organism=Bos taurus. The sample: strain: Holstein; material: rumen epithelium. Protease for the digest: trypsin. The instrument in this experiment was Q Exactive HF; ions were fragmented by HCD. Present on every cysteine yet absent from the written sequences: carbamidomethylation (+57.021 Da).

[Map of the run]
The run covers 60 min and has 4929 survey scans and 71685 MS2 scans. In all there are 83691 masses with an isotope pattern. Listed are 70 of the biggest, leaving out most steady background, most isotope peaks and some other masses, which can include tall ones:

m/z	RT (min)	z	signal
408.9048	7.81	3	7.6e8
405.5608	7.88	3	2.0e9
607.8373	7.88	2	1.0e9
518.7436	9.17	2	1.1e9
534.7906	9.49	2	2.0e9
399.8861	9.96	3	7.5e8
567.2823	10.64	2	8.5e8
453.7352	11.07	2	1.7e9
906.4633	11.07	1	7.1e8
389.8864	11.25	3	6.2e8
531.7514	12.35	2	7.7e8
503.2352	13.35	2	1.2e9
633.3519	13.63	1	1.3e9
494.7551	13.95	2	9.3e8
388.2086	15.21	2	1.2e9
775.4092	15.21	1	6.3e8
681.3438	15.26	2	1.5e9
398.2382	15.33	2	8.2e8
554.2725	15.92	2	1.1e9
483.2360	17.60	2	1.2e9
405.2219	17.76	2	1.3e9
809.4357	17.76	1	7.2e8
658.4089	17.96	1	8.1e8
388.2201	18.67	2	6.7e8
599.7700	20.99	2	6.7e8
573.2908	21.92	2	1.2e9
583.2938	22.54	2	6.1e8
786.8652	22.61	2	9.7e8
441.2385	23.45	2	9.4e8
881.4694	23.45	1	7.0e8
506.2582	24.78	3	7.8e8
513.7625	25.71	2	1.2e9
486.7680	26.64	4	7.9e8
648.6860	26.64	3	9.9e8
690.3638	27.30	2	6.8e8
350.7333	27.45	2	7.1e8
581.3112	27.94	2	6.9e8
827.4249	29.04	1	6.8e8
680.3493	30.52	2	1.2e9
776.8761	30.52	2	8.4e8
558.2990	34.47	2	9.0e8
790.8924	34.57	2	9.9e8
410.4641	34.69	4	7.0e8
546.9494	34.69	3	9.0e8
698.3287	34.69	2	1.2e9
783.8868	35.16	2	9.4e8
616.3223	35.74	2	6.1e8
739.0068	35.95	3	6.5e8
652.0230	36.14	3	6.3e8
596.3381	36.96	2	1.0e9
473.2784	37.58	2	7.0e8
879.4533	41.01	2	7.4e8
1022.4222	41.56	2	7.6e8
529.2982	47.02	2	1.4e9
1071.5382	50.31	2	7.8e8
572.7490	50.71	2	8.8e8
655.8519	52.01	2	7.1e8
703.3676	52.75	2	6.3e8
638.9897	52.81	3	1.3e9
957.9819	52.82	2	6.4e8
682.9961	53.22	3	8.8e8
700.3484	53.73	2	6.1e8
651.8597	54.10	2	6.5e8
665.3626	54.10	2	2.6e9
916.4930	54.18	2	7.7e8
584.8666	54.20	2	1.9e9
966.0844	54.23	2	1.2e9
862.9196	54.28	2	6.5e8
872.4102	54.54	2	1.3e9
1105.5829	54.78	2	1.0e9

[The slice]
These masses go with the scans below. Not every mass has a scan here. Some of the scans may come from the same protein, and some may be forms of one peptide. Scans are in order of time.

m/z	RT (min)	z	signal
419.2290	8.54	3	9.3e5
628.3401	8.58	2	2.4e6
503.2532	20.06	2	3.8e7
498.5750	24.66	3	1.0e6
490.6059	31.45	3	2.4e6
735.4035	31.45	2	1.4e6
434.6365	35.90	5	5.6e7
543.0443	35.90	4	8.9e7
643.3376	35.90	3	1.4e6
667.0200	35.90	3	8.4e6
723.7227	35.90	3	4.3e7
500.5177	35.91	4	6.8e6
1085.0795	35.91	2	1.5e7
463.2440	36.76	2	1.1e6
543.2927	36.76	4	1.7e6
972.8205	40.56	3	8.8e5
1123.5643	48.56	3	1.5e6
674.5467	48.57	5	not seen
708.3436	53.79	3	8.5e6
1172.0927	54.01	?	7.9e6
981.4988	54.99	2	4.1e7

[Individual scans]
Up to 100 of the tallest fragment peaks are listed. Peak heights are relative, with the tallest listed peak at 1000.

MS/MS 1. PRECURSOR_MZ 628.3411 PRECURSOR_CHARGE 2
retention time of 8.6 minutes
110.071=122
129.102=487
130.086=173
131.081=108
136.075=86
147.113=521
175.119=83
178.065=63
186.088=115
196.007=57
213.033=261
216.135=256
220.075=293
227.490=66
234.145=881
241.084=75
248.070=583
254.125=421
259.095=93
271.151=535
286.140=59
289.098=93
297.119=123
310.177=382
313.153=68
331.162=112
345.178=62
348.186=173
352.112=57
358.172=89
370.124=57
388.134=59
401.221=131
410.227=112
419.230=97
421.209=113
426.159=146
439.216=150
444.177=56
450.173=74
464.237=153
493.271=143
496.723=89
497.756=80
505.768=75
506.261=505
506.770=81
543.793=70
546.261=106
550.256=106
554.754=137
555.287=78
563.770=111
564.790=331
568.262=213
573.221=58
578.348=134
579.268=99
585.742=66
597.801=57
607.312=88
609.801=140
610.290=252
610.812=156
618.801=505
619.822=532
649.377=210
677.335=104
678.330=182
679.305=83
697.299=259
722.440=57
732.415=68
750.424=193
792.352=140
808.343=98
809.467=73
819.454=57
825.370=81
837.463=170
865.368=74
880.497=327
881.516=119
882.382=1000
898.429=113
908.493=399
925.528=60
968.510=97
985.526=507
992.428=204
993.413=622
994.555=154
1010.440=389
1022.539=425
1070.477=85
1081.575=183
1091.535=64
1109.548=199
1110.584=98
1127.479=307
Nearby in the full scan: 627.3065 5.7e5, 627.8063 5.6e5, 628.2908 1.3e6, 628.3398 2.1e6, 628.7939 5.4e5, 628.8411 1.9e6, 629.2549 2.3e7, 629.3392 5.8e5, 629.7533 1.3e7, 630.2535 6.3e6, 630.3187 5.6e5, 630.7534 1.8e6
Fragment ions: {"y1 +K": 147.113, "y2 +S": 234.145, "y3 +N": 348.186, "y4 +A": 419.230, "y5 +S": 506.261, "y6 +T": 607.312, "y7 +A": 678.330, "y10 +PPL": 985.526, "y10 2+": 493.271, "b2 +NR": 271.151, "b5 +PPL": 578.348, "b6 +A": 649.377, "b7 +T": 750.424, "b8 +S": 837.463, "b9 +A": 908.493, "b10 +N": 1022.539, "b11 +S": 1109.548, "b11 2+": 555.287, "y1-H2O": 129.102, "y1-NH3": 130.086, "y2-H2O": 216.135, "y3-NH3": 331.162, "y4-H2O": 401.221, "y10-NH3": 968.510, "b2-NH3": 254.125, "b7-H2O": 732.415, "b8-H2O": 819.454, "b8-H2O 2+": 410.227, "a8": 809.467, "a9": 880.497, "a11": 1081.575, "p-NH3 2+": 619.822}
Match: NRPPLATSANSK
Match probability: 99%
Also possible: none in contention
Source protein: Thymopoietin (TMPO, F1MCA8)
Likely co-fragmented peptide: SCQGQEEEYK [z=2] - b2 248.070, y2 310.177, y3 439.216, y4 568.262, y5 697.299, y7 882.382, y8 1010.440

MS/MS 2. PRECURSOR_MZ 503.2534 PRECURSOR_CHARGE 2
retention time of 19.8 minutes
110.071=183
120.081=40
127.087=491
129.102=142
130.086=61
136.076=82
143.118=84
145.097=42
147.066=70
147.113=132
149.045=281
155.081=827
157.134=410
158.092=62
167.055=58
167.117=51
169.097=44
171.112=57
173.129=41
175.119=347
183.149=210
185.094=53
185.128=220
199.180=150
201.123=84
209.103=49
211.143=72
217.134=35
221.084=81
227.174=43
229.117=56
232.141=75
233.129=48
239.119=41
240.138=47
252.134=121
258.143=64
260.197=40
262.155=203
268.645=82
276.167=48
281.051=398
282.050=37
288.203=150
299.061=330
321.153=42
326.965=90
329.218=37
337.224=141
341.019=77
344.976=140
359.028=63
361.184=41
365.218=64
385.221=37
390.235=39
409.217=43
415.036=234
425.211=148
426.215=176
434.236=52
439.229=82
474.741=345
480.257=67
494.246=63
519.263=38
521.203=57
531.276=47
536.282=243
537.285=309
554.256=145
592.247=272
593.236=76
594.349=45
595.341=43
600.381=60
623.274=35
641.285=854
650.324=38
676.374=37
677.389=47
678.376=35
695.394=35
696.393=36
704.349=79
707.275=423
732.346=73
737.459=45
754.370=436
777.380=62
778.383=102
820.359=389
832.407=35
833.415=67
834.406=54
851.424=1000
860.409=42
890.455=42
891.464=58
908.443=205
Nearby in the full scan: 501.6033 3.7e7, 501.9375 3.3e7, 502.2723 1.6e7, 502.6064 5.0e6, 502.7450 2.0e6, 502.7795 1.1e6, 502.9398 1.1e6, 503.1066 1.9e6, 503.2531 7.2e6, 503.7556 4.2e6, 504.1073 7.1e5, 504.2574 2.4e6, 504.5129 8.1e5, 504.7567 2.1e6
Fragment ions: nothing assigned
Match: not identified

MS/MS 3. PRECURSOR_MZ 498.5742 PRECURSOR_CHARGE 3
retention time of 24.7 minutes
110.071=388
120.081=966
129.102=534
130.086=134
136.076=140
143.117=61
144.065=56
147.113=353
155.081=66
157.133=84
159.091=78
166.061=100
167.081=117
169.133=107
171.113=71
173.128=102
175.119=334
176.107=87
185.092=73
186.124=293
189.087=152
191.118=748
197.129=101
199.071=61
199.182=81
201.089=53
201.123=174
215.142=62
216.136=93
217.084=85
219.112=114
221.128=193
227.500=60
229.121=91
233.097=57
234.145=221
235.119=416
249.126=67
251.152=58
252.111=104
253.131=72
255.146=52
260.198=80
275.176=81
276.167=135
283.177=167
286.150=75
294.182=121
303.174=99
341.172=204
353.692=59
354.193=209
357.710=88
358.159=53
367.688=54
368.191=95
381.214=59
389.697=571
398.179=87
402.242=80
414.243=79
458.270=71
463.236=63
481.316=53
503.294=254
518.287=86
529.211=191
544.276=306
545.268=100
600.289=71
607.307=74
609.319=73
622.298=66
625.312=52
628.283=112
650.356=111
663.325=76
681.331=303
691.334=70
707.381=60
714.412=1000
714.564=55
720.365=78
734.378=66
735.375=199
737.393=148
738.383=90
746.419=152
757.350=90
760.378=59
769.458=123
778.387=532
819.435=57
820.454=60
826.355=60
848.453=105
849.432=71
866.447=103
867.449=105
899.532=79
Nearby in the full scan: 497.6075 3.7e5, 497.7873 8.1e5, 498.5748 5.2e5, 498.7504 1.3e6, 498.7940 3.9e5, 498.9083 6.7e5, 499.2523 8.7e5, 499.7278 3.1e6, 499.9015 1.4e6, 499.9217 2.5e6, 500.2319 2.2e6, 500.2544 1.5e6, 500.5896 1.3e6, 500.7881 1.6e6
Fragment ions: {"y1 +R": 175.119, "y2 +Q": 303.174, "y3 +V": 402.242, "y4 +T": 503.294, "y5 +F": 650.356, "y6 +S": 737.393, "y7 +E": 866.447, "b2 +HN": 252.111, "b6": 628.283, "y2-NH3": 286.150, "y6-NH3": 720.365, "b8-H2O": 826.355, "a6": 600.289, "imm(H)": 110.071, "imm(F)": 120.081, "imm(Y)": 136.076, "y7 isotope": 867.449}
Match: HNYGVGESFTVQR
Match probability: 60%
Also possible: HNYGGVESFTVQR (30%)

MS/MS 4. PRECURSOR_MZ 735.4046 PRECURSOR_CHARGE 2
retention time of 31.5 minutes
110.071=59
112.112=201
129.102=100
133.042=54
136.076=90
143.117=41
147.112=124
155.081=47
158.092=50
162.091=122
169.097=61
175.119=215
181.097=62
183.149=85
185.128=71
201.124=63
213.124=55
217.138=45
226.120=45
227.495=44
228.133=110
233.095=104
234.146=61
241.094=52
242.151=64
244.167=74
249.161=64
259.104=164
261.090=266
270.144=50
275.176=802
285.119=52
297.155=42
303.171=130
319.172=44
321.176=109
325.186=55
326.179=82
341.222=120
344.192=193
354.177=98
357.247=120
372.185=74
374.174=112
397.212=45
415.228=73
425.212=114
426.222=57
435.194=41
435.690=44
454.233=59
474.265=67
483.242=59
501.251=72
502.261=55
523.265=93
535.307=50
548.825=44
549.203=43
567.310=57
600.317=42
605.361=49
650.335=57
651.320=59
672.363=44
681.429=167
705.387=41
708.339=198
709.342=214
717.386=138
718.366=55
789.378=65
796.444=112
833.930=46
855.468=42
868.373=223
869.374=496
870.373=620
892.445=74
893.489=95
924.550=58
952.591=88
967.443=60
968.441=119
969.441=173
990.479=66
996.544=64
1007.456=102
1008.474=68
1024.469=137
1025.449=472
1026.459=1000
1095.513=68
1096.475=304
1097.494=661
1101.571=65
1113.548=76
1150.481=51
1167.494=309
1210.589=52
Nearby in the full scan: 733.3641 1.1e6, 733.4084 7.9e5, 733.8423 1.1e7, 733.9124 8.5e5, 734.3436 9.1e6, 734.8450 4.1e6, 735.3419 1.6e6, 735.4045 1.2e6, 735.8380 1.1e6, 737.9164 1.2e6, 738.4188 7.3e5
Fragment ions: {"y1 +K": 147.112, "y3 +PI": 357.247, "y6 +PLN": 681.429, "y6 2+": 341.222, "y7 +D": 796.444, "y8 +K": 924.550, "y10 2+ +AT": 548.825, "y11 2+ +I": 605.361, "b2 +ME": 261.090, "b3 +I": 374.174, "b7": 789.378, "b10 +PLN": 1113.548, "y1-H2O": 129.102, "a2": 233.095}
Match: MEIATKDPLNPIK
Match probability: 90%
Also possible: none in contention
Source protein: Inorganic pyrophosphatase (PPA1, P37980)

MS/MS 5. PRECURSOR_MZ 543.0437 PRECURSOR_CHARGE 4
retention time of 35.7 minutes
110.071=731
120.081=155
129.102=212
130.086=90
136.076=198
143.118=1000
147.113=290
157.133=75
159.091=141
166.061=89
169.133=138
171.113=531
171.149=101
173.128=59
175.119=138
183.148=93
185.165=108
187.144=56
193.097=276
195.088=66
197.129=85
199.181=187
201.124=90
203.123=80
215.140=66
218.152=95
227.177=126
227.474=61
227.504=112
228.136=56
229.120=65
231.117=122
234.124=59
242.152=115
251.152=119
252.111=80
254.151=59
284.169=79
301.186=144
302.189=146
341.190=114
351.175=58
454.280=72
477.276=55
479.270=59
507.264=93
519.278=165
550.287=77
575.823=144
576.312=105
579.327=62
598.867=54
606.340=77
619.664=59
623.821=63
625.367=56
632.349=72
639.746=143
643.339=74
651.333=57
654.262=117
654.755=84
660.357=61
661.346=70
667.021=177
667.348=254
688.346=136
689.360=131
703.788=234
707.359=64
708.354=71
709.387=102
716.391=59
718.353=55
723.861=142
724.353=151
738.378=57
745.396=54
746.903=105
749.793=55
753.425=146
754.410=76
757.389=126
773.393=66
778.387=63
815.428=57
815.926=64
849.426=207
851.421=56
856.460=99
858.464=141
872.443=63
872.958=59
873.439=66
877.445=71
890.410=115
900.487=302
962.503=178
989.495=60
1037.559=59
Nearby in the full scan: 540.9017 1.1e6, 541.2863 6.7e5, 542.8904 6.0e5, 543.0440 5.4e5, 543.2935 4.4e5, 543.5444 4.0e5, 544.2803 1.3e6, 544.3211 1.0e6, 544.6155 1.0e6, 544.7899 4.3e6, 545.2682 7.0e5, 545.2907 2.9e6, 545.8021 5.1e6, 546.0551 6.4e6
Fragment ions: {"y1 +K": 147.113, "y2 +H": 284.169, "y3 +G": 341.190, "y4 +I": 454.280, "y7 +EAV": 753.425, "y8 +F": 900.487, "y9 +H": 1037.559, "y9 2+": 519.278, "y10 2+ +I": 575.823, "y13 2+ +VQD": 746.903, "y14 2+ +H": 815.428, "y15 2+ +N": 872.443, "y16 3+ +I": 619.664, "y17 3+ +A": 643.339, "y18 3+ +A": 667.021, "b2 +AV": 171.113, "b3 +A": 242.152, "b14 2+": 773.393, "b16 2+ +AV": 858.464, "y1-H2O": 129.102, "y1-NH3": 130.086, "y12-H2O 2+": 688.346, "y13-NH3 2+": 738.378, "b7-NH3": 660.357, "b16-H2O 2+": 849.426, "a2": 143.118, "int. GH": 195.088, "int. DI-CO": 201.124, "int. IN": 228.136, "int. DI": 229.120, "int. IH": 251.152, "int. NH": 252.111, "int. NHV": 351.175, "imm(H)": 110.071, "imm(F)": 120.081, "y14 2+ isotope": 815.926}
Match: AVAAINHVQDIHFEAVIGHK
Match probability: 99%
Also possible: none in contention
Source protein: 17beta-estradiol 17-dehydrogenase (HSD17B13, Q29RS1)

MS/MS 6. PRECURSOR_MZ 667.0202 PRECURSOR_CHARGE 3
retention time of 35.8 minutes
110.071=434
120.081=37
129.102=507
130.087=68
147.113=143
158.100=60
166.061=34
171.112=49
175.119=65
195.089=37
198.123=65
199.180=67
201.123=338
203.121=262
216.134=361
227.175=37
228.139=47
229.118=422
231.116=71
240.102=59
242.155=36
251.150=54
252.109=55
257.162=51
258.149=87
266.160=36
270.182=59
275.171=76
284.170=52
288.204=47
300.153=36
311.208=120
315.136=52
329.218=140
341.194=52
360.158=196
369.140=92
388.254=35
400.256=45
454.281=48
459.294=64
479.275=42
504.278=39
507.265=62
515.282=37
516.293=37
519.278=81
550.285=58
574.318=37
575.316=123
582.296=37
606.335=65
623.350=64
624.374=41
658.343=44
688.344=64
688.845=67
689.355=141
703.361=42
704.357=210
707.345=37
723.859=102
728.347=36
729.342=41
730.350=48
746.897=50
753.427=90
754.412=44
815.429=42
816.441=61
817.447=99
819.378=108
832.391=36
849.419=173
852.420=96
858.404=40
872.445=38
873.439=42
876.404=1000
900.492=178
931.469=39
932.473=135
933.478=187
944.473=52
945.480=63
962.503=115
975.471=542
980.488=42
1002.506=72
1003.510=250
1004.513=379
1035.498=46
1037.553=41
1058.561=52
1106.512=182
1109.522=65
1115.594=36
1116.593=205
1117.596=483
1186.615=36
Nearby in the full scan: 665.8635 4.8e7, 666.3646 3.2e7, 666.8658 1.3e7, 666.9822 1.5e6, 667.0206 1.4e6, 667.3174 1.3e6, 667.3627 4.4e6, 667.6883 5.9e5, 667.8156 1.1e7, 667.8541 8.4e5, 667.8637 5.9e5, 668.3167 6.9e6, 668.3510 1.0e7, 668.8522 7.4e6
Against scan 5, the neutral mass is about 170.11 Da lighter. The two peak together, so the shorter may have broken off the longer in the ion source. Recurring here: scan 5's y4, y7, y8, y9, y9 2+, y13 2+, y14 2+ and y15 2+. Shifted by that mass, divided by the ion's charge: that scan's b14 2+ to 688.344 (b12 2+ here).
Fragment ions: {"y1 +K": 147.113, "y2 +H": 284.170, "y3 +G": 341.194, "y4 +I": 454.281, "y6 +AV": 624.374, "y7 +E": 753.427, "y8 +F": 900.492, "y9 +H": 1037.553, "y9 2+": 519.278, "y13 2+": 746.897, "y14 2+ +H": 815.429, "y15 2+ +N": 872.445, "b5": 507.265, "b6 +V": 606.335, "b8 +QD": 849.419, "b9 +I": 962.503, "b10 2+ +H": 550.285, "b12 2+ +FE": 688.344, "b13 2+ +A": 723.859, "y1-H2O": 129.102, "y1-NH3": 130.087, "y2-H2O": 266.160, "y12-NH3 2+": 688.845, "b8-NH3": 832.391, "b9-NH3": 945.480, "a5": 479.275, "imm(H)": 110.071, "imm(F)": 120.081}
Match: AAINHVQDIHFEAVIGHK
Match probability: 99%
Also possible: none in contention
Source protein: 17beta-estradiol 17-dehydrogenase (HSD17B13, Q29RS1)

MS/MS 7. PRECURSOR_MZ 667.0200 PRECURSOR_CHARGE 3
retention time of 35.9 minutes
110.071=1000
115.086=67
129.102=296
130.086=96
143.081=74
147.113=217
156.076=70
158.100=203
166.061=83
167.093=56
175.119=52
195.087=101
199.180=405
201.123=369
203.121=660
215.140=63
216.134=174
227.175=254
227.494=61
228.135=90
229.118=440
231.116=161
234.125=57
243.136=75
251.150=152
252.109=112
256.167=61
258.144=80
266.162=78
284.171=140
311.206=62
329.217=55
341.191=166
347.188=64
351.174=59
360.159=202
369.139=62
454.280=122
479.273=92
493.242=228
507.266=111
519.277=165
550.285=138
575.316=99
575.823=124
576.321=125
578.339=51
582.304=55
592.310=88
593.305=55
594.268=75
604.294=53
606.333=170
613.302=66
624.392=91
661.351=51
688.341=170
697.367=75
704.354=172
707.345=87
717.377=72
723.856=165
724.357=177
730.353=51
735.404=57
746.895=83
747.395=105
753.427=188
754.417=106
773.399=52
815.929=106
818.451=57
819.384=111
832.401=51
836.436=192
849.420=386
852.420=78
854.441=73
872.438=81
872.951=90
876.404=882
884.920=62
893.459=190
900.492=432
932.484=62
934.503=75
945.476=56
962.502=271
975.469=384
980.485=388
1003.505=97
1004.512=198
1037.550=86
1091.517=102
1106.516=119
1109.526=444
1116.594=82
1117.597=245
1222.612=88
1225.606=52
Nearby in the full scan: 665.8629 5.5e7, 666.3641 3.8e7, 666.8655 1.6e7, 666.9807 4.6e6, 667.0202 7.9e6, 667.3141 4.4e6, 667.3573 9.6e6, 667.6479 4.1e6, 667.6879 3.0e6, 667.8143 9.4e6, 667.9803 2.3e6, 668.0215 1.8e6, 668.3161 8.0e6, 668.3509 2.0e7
Same precursor as scan 6 and at about the same time. Recurring here: scan 6's y3, y4, y7, y8, y9, y9 2+, y13 2+ and y15 2+.
Fragment ions: {"y1 +K": 147.113, "y2 +H": 284.171, "y3 +G": 341.191, "y4 +I": 454.280, "y6 +AV": 624.392, "y7 +E": 753.427, "y8 +F": 900.492, "y9 +H": 1037.550, "y9 2+": 519.277, "y10 2+ +I": 575.823, "y12 2+ +QD": 697.367, "y13 2+ +V": 746.895, "y15 2+ +NH": 872.438, "b2 +AA": 143.081, "b3 +I": 256.167, "b5 +NH": 507.266, "b6 +V": 606.333, "b8 +QD": 849.420, "b9 +I": 962.502, "b10 2+ +H": 550.285, "b12 2+ +FE": 688.341, "b13 2+ +A": 723.856, "b14 2+ +V": 773.399, "y1-H2O": 129.102, "y1-NH3": 130.086, "y2-H2O": 266.162, "y7-H2O": 735.404, "b7-NH3": 717.377, "b8-NH3": 832.401, "b9-NH3": 945.476, "a2": 115.086, "a5": 479.273, "a6": 578.339, "a9": 934.503, "p-NH3 3+": 661.351, "int. NHV": 351.174, "imm(H)": 110.071, "y10 2+ isotope": 576.321, "b13 2+ isotope": 724.357, "y13 2+ isotope": 747.395}
Match: AAINHVQDIHFEAVIGHK
Match probability: 99%
Also possible: none in contention
Source protein: 17beta-estradiol 17-dehydrogenase (HSD17B13, Q29RS1)

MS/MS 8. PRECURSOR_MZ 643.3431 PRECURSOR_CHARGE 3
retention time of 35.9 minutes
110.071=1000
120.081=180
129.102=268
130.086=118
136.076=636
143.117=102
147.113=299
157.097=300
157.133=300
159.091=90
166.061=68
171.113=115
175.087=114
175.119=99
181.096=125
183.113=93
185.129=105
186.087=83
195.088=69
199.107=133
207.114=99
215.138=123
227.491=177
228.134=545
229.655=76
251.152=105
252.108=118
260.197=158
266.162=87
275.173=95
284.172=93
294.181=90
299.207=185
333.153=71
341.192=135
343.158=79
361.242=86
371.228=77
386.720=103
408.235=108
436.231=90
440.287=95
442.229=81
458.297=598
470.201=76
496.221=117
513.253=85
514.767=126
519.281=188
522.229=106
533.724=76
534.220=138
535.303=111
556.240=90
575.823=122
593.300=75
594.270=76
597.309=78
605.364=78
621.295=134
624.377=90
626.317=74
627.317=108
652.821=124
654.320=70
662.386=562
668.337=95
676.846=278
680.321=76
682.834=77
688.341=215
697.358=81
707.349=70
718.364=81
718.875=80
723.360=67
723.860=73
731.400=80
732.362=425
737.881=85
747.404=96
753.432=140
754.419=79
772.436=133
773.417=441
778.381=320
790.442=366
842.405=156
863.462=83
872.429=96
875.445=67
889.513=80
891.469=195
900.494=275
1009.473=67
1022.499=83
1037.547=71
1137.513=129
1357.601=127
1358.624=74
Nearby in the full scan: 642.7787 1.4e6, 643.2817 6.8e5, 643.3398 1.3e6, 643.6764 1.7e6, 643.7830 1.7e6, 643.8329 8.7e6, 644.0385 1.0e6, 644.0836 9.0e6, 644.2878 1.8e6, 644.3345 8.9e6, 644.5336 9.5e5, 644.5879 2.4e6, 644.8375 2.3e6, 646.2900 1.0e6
Relative to scan 7, the neutral mass is about 71.03 Da lighter. The two peak together, so the shorter may have broken off the longer in the ion source. The peaks in common include that scan's y3, y6, y7, y8, y9, y9 2+, y10 2+ and y12 2+. Moved by the same mass, divided by the ion's charge: that scan's b5 to 436.231 (b4 here), b6 to 535.303 (b5 here), b8 to 778.381 (b7 here), b9 to 891.469 (b8 here), b10 2+ to 514.767 (b9 2+ here).
Fragment ions: {"y1 +K": 147.113, "y2 +H": 284.172, "y3 +G": 341.192, "y6 +AVI": 624.377, "y7 +E": 753.432, "y8 +F": 900.494, "y9 +H": 1037.547, "y9 2+": 519.281, "y10 2+ +I": 575.823, "y12 2+ +QD": 697.358, "b2 +AI": 185.129, "b4 +NH": 436.231, "b5 +V": 535.303, "b7 +QD": 778.381, "b8 +I": 891.469, "b9 2+ +H": 514.767, "b11 2+ +FE": 652.821, "b12 2+ +A": 688.341, "b13 2+ +V": 737.881, "y1-H2O": 129.102, "y1-NH3": 130.086, "y2-H2O": 266.162, "a2": 157.133, "a4": 408.235, "int. VQD": 343.158, "imm(H)": 110.071, "imm(F)": 120.081}
Match: AINHVQDIHFEAVIGHK
Match probability: 99%
Also possible: none in contention
Source protein: 17beta-estradiol 17-dehydrogenase (HSD17B13, Q29RS1)

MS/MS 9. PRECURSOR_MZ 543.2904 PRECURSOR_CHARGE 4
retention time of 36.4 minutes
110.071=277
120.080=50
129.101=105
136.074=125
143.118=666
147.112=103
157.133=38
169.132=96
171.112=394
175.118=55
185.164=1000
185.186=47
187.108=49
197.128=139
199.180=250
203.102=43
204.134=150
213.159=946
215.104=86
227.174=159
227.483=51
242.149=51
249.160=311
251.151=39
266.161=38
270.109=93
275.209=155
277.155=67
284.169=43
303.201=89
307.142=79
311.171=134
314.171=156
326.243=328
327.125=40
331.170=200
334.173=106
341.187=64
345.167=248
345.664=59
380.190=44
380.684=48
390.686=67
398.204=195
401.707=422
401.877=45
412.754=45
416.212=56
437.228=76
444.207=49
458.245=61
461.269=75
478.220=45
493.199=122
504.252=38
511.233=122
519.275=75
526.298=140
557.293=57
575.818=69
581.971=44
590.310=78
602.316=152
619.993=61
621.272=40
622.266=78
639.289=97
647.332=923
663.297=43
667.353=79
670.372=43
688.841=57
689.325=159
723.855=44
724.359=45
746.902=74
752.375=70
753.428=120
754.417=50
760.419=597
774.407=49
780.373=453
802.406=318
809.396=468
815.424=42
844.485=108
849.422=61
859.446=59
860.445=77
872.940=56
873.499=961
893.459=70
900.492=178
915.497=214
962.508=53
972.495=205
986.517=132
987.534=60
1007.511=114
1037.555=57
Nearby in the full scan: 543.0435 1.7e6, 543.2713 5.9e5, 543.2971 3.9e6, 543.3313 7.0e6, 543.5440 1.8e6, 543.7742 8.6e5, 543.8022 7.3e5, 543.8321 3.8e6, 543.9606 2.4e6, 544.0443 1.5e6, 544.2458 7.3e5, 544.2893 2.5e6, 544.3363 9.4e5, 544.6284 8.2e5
Compared with scan 5, this peptide measures about 0.99 Da heavier. Recurring here: scan 5's y3, y7, y8, y9, y9 2+, y10 2+, y13 2+ and y14 2+. Moved by the same mass, divided by the ion's charge: scan 5's y15 2+ to 872.940, y16 3+ to 619.993, y18 3+ to 667.353.
Fragment ions: {"y1 +K": 147.112, "y2 +H": 284.169, "y3 +G": 341.187, "y7": 753.428, "y8 +F": 900.492, "y9 +H": 1037.555, "y9 2+": 519.275, "y10 2+ +I": 575.818, "y13 2+ +VQD": 746.902, "y14 2+ +H": 815.424, "y15 2+ +N(deam)": 872.940, "y16 3+ +I": 619.993, "y18 3+ +AA": 667.353, "b2 +AV": 171.112, "b3 +A": 242.149, "b15 2+": 809.396, "b17 2+ +VI": 915.497, "y1-H2O": 129.101, "y2-H2O": 266.161, "y12-NH3 2+": 688.841, "b7-NH3 2+": 331.170, "a2": 143.118, "imm(H)": 110.071, "imm(F)": 120.080}
Match: AVAAIN(deam)HVQDIHFEAVIGHK
Match probability: 85%
Also possible: none in contention
Source protein: 17beta-estradiol 17-dehydrogenase (HSD17B13, Q29RS1)

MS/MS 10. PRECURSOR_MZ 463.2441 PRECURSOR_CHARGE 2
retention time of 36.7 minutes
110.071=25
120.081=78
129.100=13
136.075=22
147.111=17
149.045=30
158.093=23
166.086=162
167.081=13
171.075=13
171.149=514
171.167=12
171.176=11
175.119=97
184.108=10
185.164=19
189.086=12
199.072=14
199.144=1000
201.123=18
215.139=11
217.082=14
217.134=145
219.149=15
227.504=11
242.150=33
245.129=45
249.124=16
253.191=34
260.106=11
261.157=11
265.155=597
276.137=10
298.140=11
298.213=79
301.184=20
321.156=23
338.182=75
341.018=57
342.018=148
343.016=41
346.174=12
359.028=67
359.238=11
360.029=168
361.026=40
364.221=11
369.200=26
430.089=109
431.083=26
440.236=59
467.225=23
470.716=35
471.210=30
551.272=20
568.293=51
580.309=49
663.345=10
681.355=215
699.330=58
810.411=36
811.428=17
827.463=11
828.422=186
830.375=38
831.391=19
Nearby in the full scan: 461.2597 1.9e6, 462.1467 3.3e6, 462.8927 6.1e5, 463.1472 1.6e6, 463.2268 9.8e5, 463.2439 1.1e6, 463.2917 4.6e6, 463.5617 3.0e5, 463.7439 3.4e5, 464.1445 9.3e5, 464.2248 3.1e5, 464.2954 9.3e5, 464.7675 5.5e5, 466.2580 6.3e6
Fragment ions: {"y1 +R": 175.119, "y2 +Y": 338.182, "y3 +E": 467.225, "y4 +L": 580.309, "y5 +T": 681.355, "y6 +F": 828.422, "b2 +PF": 245.129, "b3 +T": 346.174, "y1-NH3": 158.093, "y2-NH3": 321.156, "y5-H2O": 663.345, "y6-H2O": 810.411, "a2": 217.134, "imm(F)": 120.081, "imm(Y)": 136.075}
Match: PFTLEYR
Match probability: 99%
Also possible: none in contention
Source protein: Inorganic pyrophosphatase (PPA1, P37980)

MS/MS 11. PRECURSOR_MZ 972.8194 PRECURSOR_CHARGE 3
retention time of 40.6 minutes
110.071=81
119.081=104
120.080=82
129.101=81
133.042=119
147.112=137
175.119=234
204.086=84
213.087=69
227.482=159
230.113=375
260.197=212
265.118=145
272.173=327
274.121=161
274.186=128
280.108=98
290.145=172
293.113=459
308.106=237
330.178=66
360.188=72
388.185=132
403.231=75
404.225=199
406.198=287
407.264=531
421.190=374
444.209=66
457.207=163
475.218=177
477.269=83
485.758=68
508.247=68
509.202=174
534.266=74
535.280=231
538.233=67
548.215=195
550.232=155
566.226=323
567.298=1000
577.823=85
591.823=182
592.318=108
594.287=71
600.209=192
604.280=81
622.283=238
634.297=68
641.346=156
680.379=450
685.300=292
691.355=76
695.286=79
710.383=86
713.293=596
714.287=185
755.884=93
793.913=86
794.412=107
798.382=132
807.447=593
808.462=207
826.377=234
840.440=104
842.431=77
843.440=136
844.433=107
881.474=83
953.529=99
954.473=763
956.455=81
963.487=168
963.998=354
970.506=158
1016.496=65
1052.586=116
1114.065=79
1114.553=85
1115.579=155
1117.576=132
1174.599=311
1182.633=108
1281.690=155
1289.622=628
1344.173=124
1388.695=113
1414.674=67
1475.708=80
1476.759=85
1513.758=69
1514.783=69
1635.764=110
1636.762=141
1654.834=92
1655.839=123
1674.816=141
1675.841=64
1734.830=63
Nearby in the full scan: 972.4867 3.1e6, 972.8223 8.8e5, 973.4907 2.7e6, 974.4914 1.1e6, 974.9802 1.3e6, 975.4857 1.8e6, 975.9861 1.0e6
Fragment ions: {"y1 +R": 175.119, "y2 +V": 274.186, "y3 +E": 403.231, "y7": 807.447, "y7 2+": 404.225, "y8 +Y": 970.506, "y8 2+": 485.758, "y9 +F": 1117.576, "y10 +G": 1174.599, "y11 +N(deam)": 1289.622, "y12 +V": 1388.695, "y13 +S": 1475.708, "y14 +C": 1635.764, "y15 +V": 1734.830, "y23 2+": 1344.173, "b2 +TQ": 230.113, "b7": 842.431, "b9 2+ +NL": 535.280, "b10 +L": 1182.633, "b10 2+": 591.823, "b11 +V": 1281.690, "b2-NH3": 213.087, "b13-H2O 2+": 755.884, "int. PGHIE": 534.266, "imm(H)": 110.071, "imm(F)": 120.080, "imm(C(cam))": 133.042, "y14 isotope": 1636.762}
Match: TQPLQHHNLLVCSVN(deam)GFYPGHIEVR
Match probability: 99%
Also possible: none in contention
Source protein: Major histocompatibility complex, class II, DR beta 4 (HLA-DRB4, Q1JP81)

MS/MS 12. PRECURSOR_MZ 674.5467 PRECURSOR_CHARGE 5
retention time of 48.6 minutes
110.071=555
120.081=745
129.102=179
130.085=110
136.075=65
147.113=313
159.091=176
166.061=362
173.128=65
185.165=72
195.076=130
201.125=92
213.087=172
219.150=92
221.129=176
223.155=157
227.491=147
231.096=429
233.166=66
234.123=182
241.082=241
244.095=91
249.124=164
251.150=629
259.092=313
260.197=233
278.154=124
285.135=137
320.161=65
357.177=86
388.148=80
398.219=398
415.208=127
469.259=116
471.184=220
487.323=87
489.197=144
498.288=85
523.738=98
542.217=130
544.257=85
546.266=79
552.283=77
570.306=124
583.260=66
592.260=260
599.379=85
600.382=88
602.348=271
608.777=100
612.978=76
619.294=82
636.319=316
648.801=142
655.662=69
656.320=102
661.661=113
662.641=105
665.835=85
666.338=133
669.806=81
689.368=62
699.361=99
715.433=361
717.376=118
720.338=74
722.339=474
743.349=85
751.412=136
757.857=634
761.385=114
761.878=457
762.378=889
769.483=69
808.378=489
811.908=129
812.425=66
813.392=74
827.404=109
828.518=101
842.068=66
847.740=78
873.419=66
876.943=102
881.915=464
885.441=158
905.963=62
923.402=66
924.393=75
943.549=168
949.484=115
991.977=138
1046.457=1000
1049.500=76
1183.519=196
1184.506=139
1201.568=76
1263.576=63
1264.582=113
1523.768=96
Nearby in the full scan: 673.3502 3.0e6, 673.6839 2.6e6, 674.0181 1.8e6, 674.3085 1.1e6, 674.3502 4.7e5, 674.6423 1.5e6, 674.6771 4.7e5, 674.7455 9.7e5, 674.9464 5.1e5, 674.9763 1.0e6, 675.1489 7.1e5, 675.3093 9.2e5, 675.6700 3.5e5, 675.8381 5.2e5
Fragment ions: {"y1 +K": 147.113, "y4 +QLV": 487.323, "y5 +D": 602.348, "y6 +L": 715.433, "y7 +L": 828.518, "y8 +D": 943.549, "b14 2+": 827.404, "b15 2+ +V": 876.943, "b17 2+ +TE": 991.977, "b17 3+": 661.661, "b18 3+ +L": 699.361, "b22 3+": 847.740, "b23 3+ +L": 885.441, "y1-H2O": 129.102, "y1-NH3": 130.085, "b13-NH3 2+": 761.385}
Match: KTDKPRPEDKDDLDVTELSNEDLLDQLVK
Match probability: 90%
Also possible: none in contention
Source protein: Thymopoietin (TMPO, F1MCA8)

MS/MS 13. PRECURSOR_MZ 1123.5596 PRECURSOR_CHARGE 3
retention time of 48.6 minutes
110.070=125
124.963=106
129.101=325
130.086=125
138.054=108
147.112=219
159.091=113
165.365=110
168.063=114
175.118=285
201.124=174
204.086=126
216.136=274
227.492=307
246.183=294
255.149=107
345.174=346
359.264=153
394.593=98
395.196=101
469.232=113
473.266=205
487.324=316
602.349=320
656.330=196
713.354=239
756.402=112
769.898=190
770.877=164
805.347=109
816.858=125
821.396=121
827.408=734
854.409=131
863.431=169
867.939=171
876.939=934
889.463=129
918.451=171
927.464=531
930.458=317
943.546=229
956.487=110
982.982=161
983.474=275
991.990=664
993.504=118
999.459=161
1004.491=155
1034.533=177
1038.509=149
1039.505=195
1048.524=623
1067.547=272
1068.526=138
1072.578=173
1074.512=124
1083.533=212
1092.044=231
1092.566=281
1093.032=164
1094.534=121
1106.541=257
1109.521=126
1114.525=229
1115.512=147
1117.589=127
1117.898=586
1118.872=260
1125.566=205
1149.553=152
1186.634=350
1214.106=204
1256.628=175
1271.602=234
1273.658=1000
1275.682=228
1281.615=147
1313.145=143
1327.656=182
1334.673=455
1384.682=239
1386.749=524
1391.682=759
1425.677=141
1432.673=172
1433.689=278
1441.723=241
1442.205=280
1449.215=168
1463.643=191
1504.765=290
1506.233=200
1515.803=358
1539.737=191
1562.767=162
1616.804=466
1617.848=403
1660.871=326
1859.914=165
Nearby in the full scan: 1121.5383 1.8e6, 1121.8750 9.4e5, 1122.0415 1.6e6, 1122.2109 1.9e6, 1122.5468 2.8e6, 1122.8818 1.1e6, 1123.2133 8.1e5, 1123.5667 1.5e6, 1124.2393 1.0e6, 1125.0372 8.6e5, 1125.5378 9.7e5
The same neutral mass as scan 12, in a different charge state and at about the same time. Recurring here: scan 12's b14 2+, b15 2+, b17 2+, y1, y4, y5 and y8.
Fragment ions: {"y1 +K": 147.112, "y2 +V": 246.183, "y3 +L": 359.264, "y4 +Q": 487.324, "y5 +D": 602.349, "y8 +DLL": 943.546, "y9 +E": 1072.578, "y10 +N": 1186.634, "y11 +S": 1273.658, "y12 +L": 1386.749, "y13 +E": 1515.803, "b3 +KTD": 345.174, "b4 +K": 473.266, "b9": 1067.547, "b12 +KDD": 1425.677, "b12 2+": 713.354, "b13 2+ +L": 769.898, "b14 2+ +D": 827.408, "b15 2+ +V": 876.939, "b16 2+ +T": 927.464, "b17 2+ +E": 991.990, "b18 2+ +L": 1048.524, "b19 2+ +S": 1092.044, "b23 2+": 1327.656, "b25 2+ +LD": 1441.723, "y1-H2O": 129.101, "y1-NH3": 130.086, "y11-NH3": 1256.628, "y23-H2O 2+": 1313.145, "y24-NH3 2+": 1391.682, "b15-H2O 2+": 867.939, "b16-H2O 2+": 918.451, "b17-H2O 2+": 982.982, "b17-NH3 2+": 983.474, "b18-H2O 2+": 1039.505, "b19-NH3 2+": 1083.533, "b25-H2O 2+": 1432.673, "p-H2O 3+": 1117.589, "p-NH3 3+": 1117.898, "int. VT": 201.124}
Match: KTDKPRPEDKDDLDVTELSNEDLLDQLVK
Match probability: 90%
Also possible: none in contention
Source protein: Thymopoietin (TMPO, F1MCA8)

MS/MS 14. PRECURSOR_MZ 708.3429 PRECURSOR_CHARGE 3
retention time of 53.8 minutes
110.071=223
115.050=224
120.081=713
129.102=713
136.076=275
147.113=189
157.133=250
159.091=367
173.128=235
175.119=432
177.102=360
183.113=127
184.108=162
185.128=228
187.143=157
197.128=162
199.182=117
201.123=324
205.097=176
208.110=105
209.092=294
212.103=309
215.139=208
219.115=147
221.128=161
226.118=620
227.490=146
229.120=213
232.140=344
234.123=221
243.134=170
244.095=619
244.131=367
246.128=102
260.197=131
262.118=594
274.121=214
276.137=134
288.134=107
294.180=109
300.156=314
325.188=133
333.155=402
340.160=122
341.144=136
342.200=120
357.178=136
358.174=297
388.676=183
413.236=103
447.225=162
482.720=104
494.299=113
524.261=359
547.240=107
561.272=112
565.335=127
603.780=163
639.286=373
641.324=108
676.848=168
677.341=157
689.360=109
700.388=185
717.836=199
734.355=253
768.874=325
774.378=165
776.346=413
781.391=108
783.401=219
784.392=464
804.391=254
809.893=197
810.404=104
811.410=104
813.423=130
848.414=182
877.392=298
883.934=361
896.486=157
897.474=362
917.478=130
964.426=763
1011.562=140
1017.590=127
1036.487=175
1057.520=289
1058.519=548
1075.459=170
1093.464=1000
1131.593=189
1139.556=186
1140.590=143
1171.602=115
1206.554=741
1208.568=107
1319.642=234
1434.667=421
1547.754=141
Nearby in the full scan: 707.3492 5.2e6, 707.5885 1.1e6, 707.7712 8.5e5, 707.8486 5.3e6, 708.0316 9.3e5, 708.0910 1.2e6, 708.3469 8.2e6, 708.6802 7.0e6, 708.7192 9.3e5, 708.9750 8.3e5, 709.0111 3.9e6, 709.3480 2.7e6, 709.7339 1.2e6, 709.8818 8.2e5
Fragment ions: {"y1 +R": 175.119, "y3 +YW": 524.261, "y4 +D": 639.286, "y5 +H": 776.346, "y5 2+": 388.676, "y6 +T": 877.392, "y7 +S": 964.426, "y7 2+": 482.720, "y8 +E": 1093.464, "y8 2+": 547.240, "y9 +I": 1206.554, "y9 2+": 603.780, "y10 +I": 1319.642, "y11 +D": 1434.667, "y11 2+": 717.836, "y12 +I": 1547.754, "y12 2+": 774.378, "y13 2+ +A": 809.893, "b2 +DK": 244.131, "b3 +N": 358.174, "b6 +FAI": 689.360, "b7 +D": 804.391, "b8 +I": 917.478, "y8-H2O": 1075.459, "b2-H2O": 226.118, "b3-H2O": 340.160, "b3-NH3": 341.144, "b13-NH3 2+": 734.355, "int. AI-CO": 157.133, "int. AI": 185.128, "int. ID-CO": 201.123, "int. IE-CO": 215.139, "int. FA": 219.115, "int. ID": 229.120, "int. NF-CO": 234.123, "int. IE": 243.134, "int. NF": 262.118, "int. AID": 300.156, "int. NFA": 333.155, "int. IDI": 342.200, "int. AIDI": 413.236, "int. FAID": 447.225, "imm(H)": 110.071, "imm(F)": 120.081, "imm(Y)": 136.076, "imm(W)": 159.091}
Match: DKNFAIDIIESTHDYWR
Match probability: 99%
Also possible: none in contention
Source protein: Inorganic pyrophosphatase (PPA1, P37980)
Likely co-fragmented peptide: GGELCLSMASFLK [z=2] - b2 115.050, y1 147.113, b3 244.095, y2 260.197, b4 357.178, y4 494.299, y5 565.335, y7 783.401, y8 896.486

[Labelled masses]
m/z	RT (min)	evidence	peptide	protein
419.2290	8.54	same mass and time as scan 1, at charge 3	NRPPLATSANSK	TMPO
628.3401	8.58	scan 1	NRPPLATSANSK	TMPO
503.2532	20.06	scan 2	not assigned	-
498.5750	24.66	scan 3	HNYGVGESFTVQR (uncertain)	-
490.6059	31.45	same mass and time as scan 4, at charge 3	MEIATKDPLNPIK	PPA1
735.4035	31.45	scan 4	MEIATKDPLNPIK	PPA1
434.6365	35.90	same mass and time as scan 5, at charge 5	AVAAINHVQDIHFEAVIGHK	HSD17B13
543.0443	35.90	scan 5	AVAAINHVQDIHFEAVIGHK	HSD17B13
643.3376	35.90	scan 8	AINHVQDIHFEAVIGHK	HSD17B13
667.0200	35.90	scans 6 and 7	AAINHVQDIHFEAVIGHK	HSD17B13
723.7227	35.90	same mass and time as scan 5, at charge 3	AVAAINHVQDIHFEAVIGHK	HSD17B13
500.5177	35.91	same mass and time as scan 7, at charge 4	AAINHVQDIHFEAVIGHK	HSD17B13
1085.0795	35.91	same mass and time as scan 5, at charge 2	AVAAINHVQDIHFEAVIGHK	HSD17B13
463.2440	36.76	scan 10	PFTLEYR	PPA1
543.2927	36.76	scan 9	AVAAIN(deam)HVQDIHFEAVIGHK	HSD17B13
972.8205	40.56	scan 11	TQPLQHHNLLVCSVN(deam)GFYPGHIEVR	HLA-DRB4
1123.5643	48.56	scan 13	KTDKPRPEDKDDLDVTELSNEDLLDQLVK	TMPO
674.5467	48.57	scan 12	KTDKPRPEDKDDLDVTELSNEDLLDQLVK	TMPO
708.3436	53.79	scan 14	DKNFAIDIIESTHDYWR	PPA1
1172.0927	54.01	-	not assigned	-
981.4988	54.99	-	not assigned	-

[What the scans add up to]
- Scans 1, 12 and 13: 2 peptides of Thymopoietin (TMPO, F1MCA8). These scans cover residues 49-60 and 98-126 of its 652 residues.
- Scans 4, 10 and 14: 3 peptides of Inorganic pyrophosphatase (PPA1, P37980). These scans cover residues 12-18, 58-70 and 212-228 of its 289 residues.
- Scans 5, 6, 7, 8 and 9: 3 peptides of 17beta-estradiol 17-dehydrogenase (HSD17B13, Q29RS1). These scans cover residues 277-296 of its 300 residues.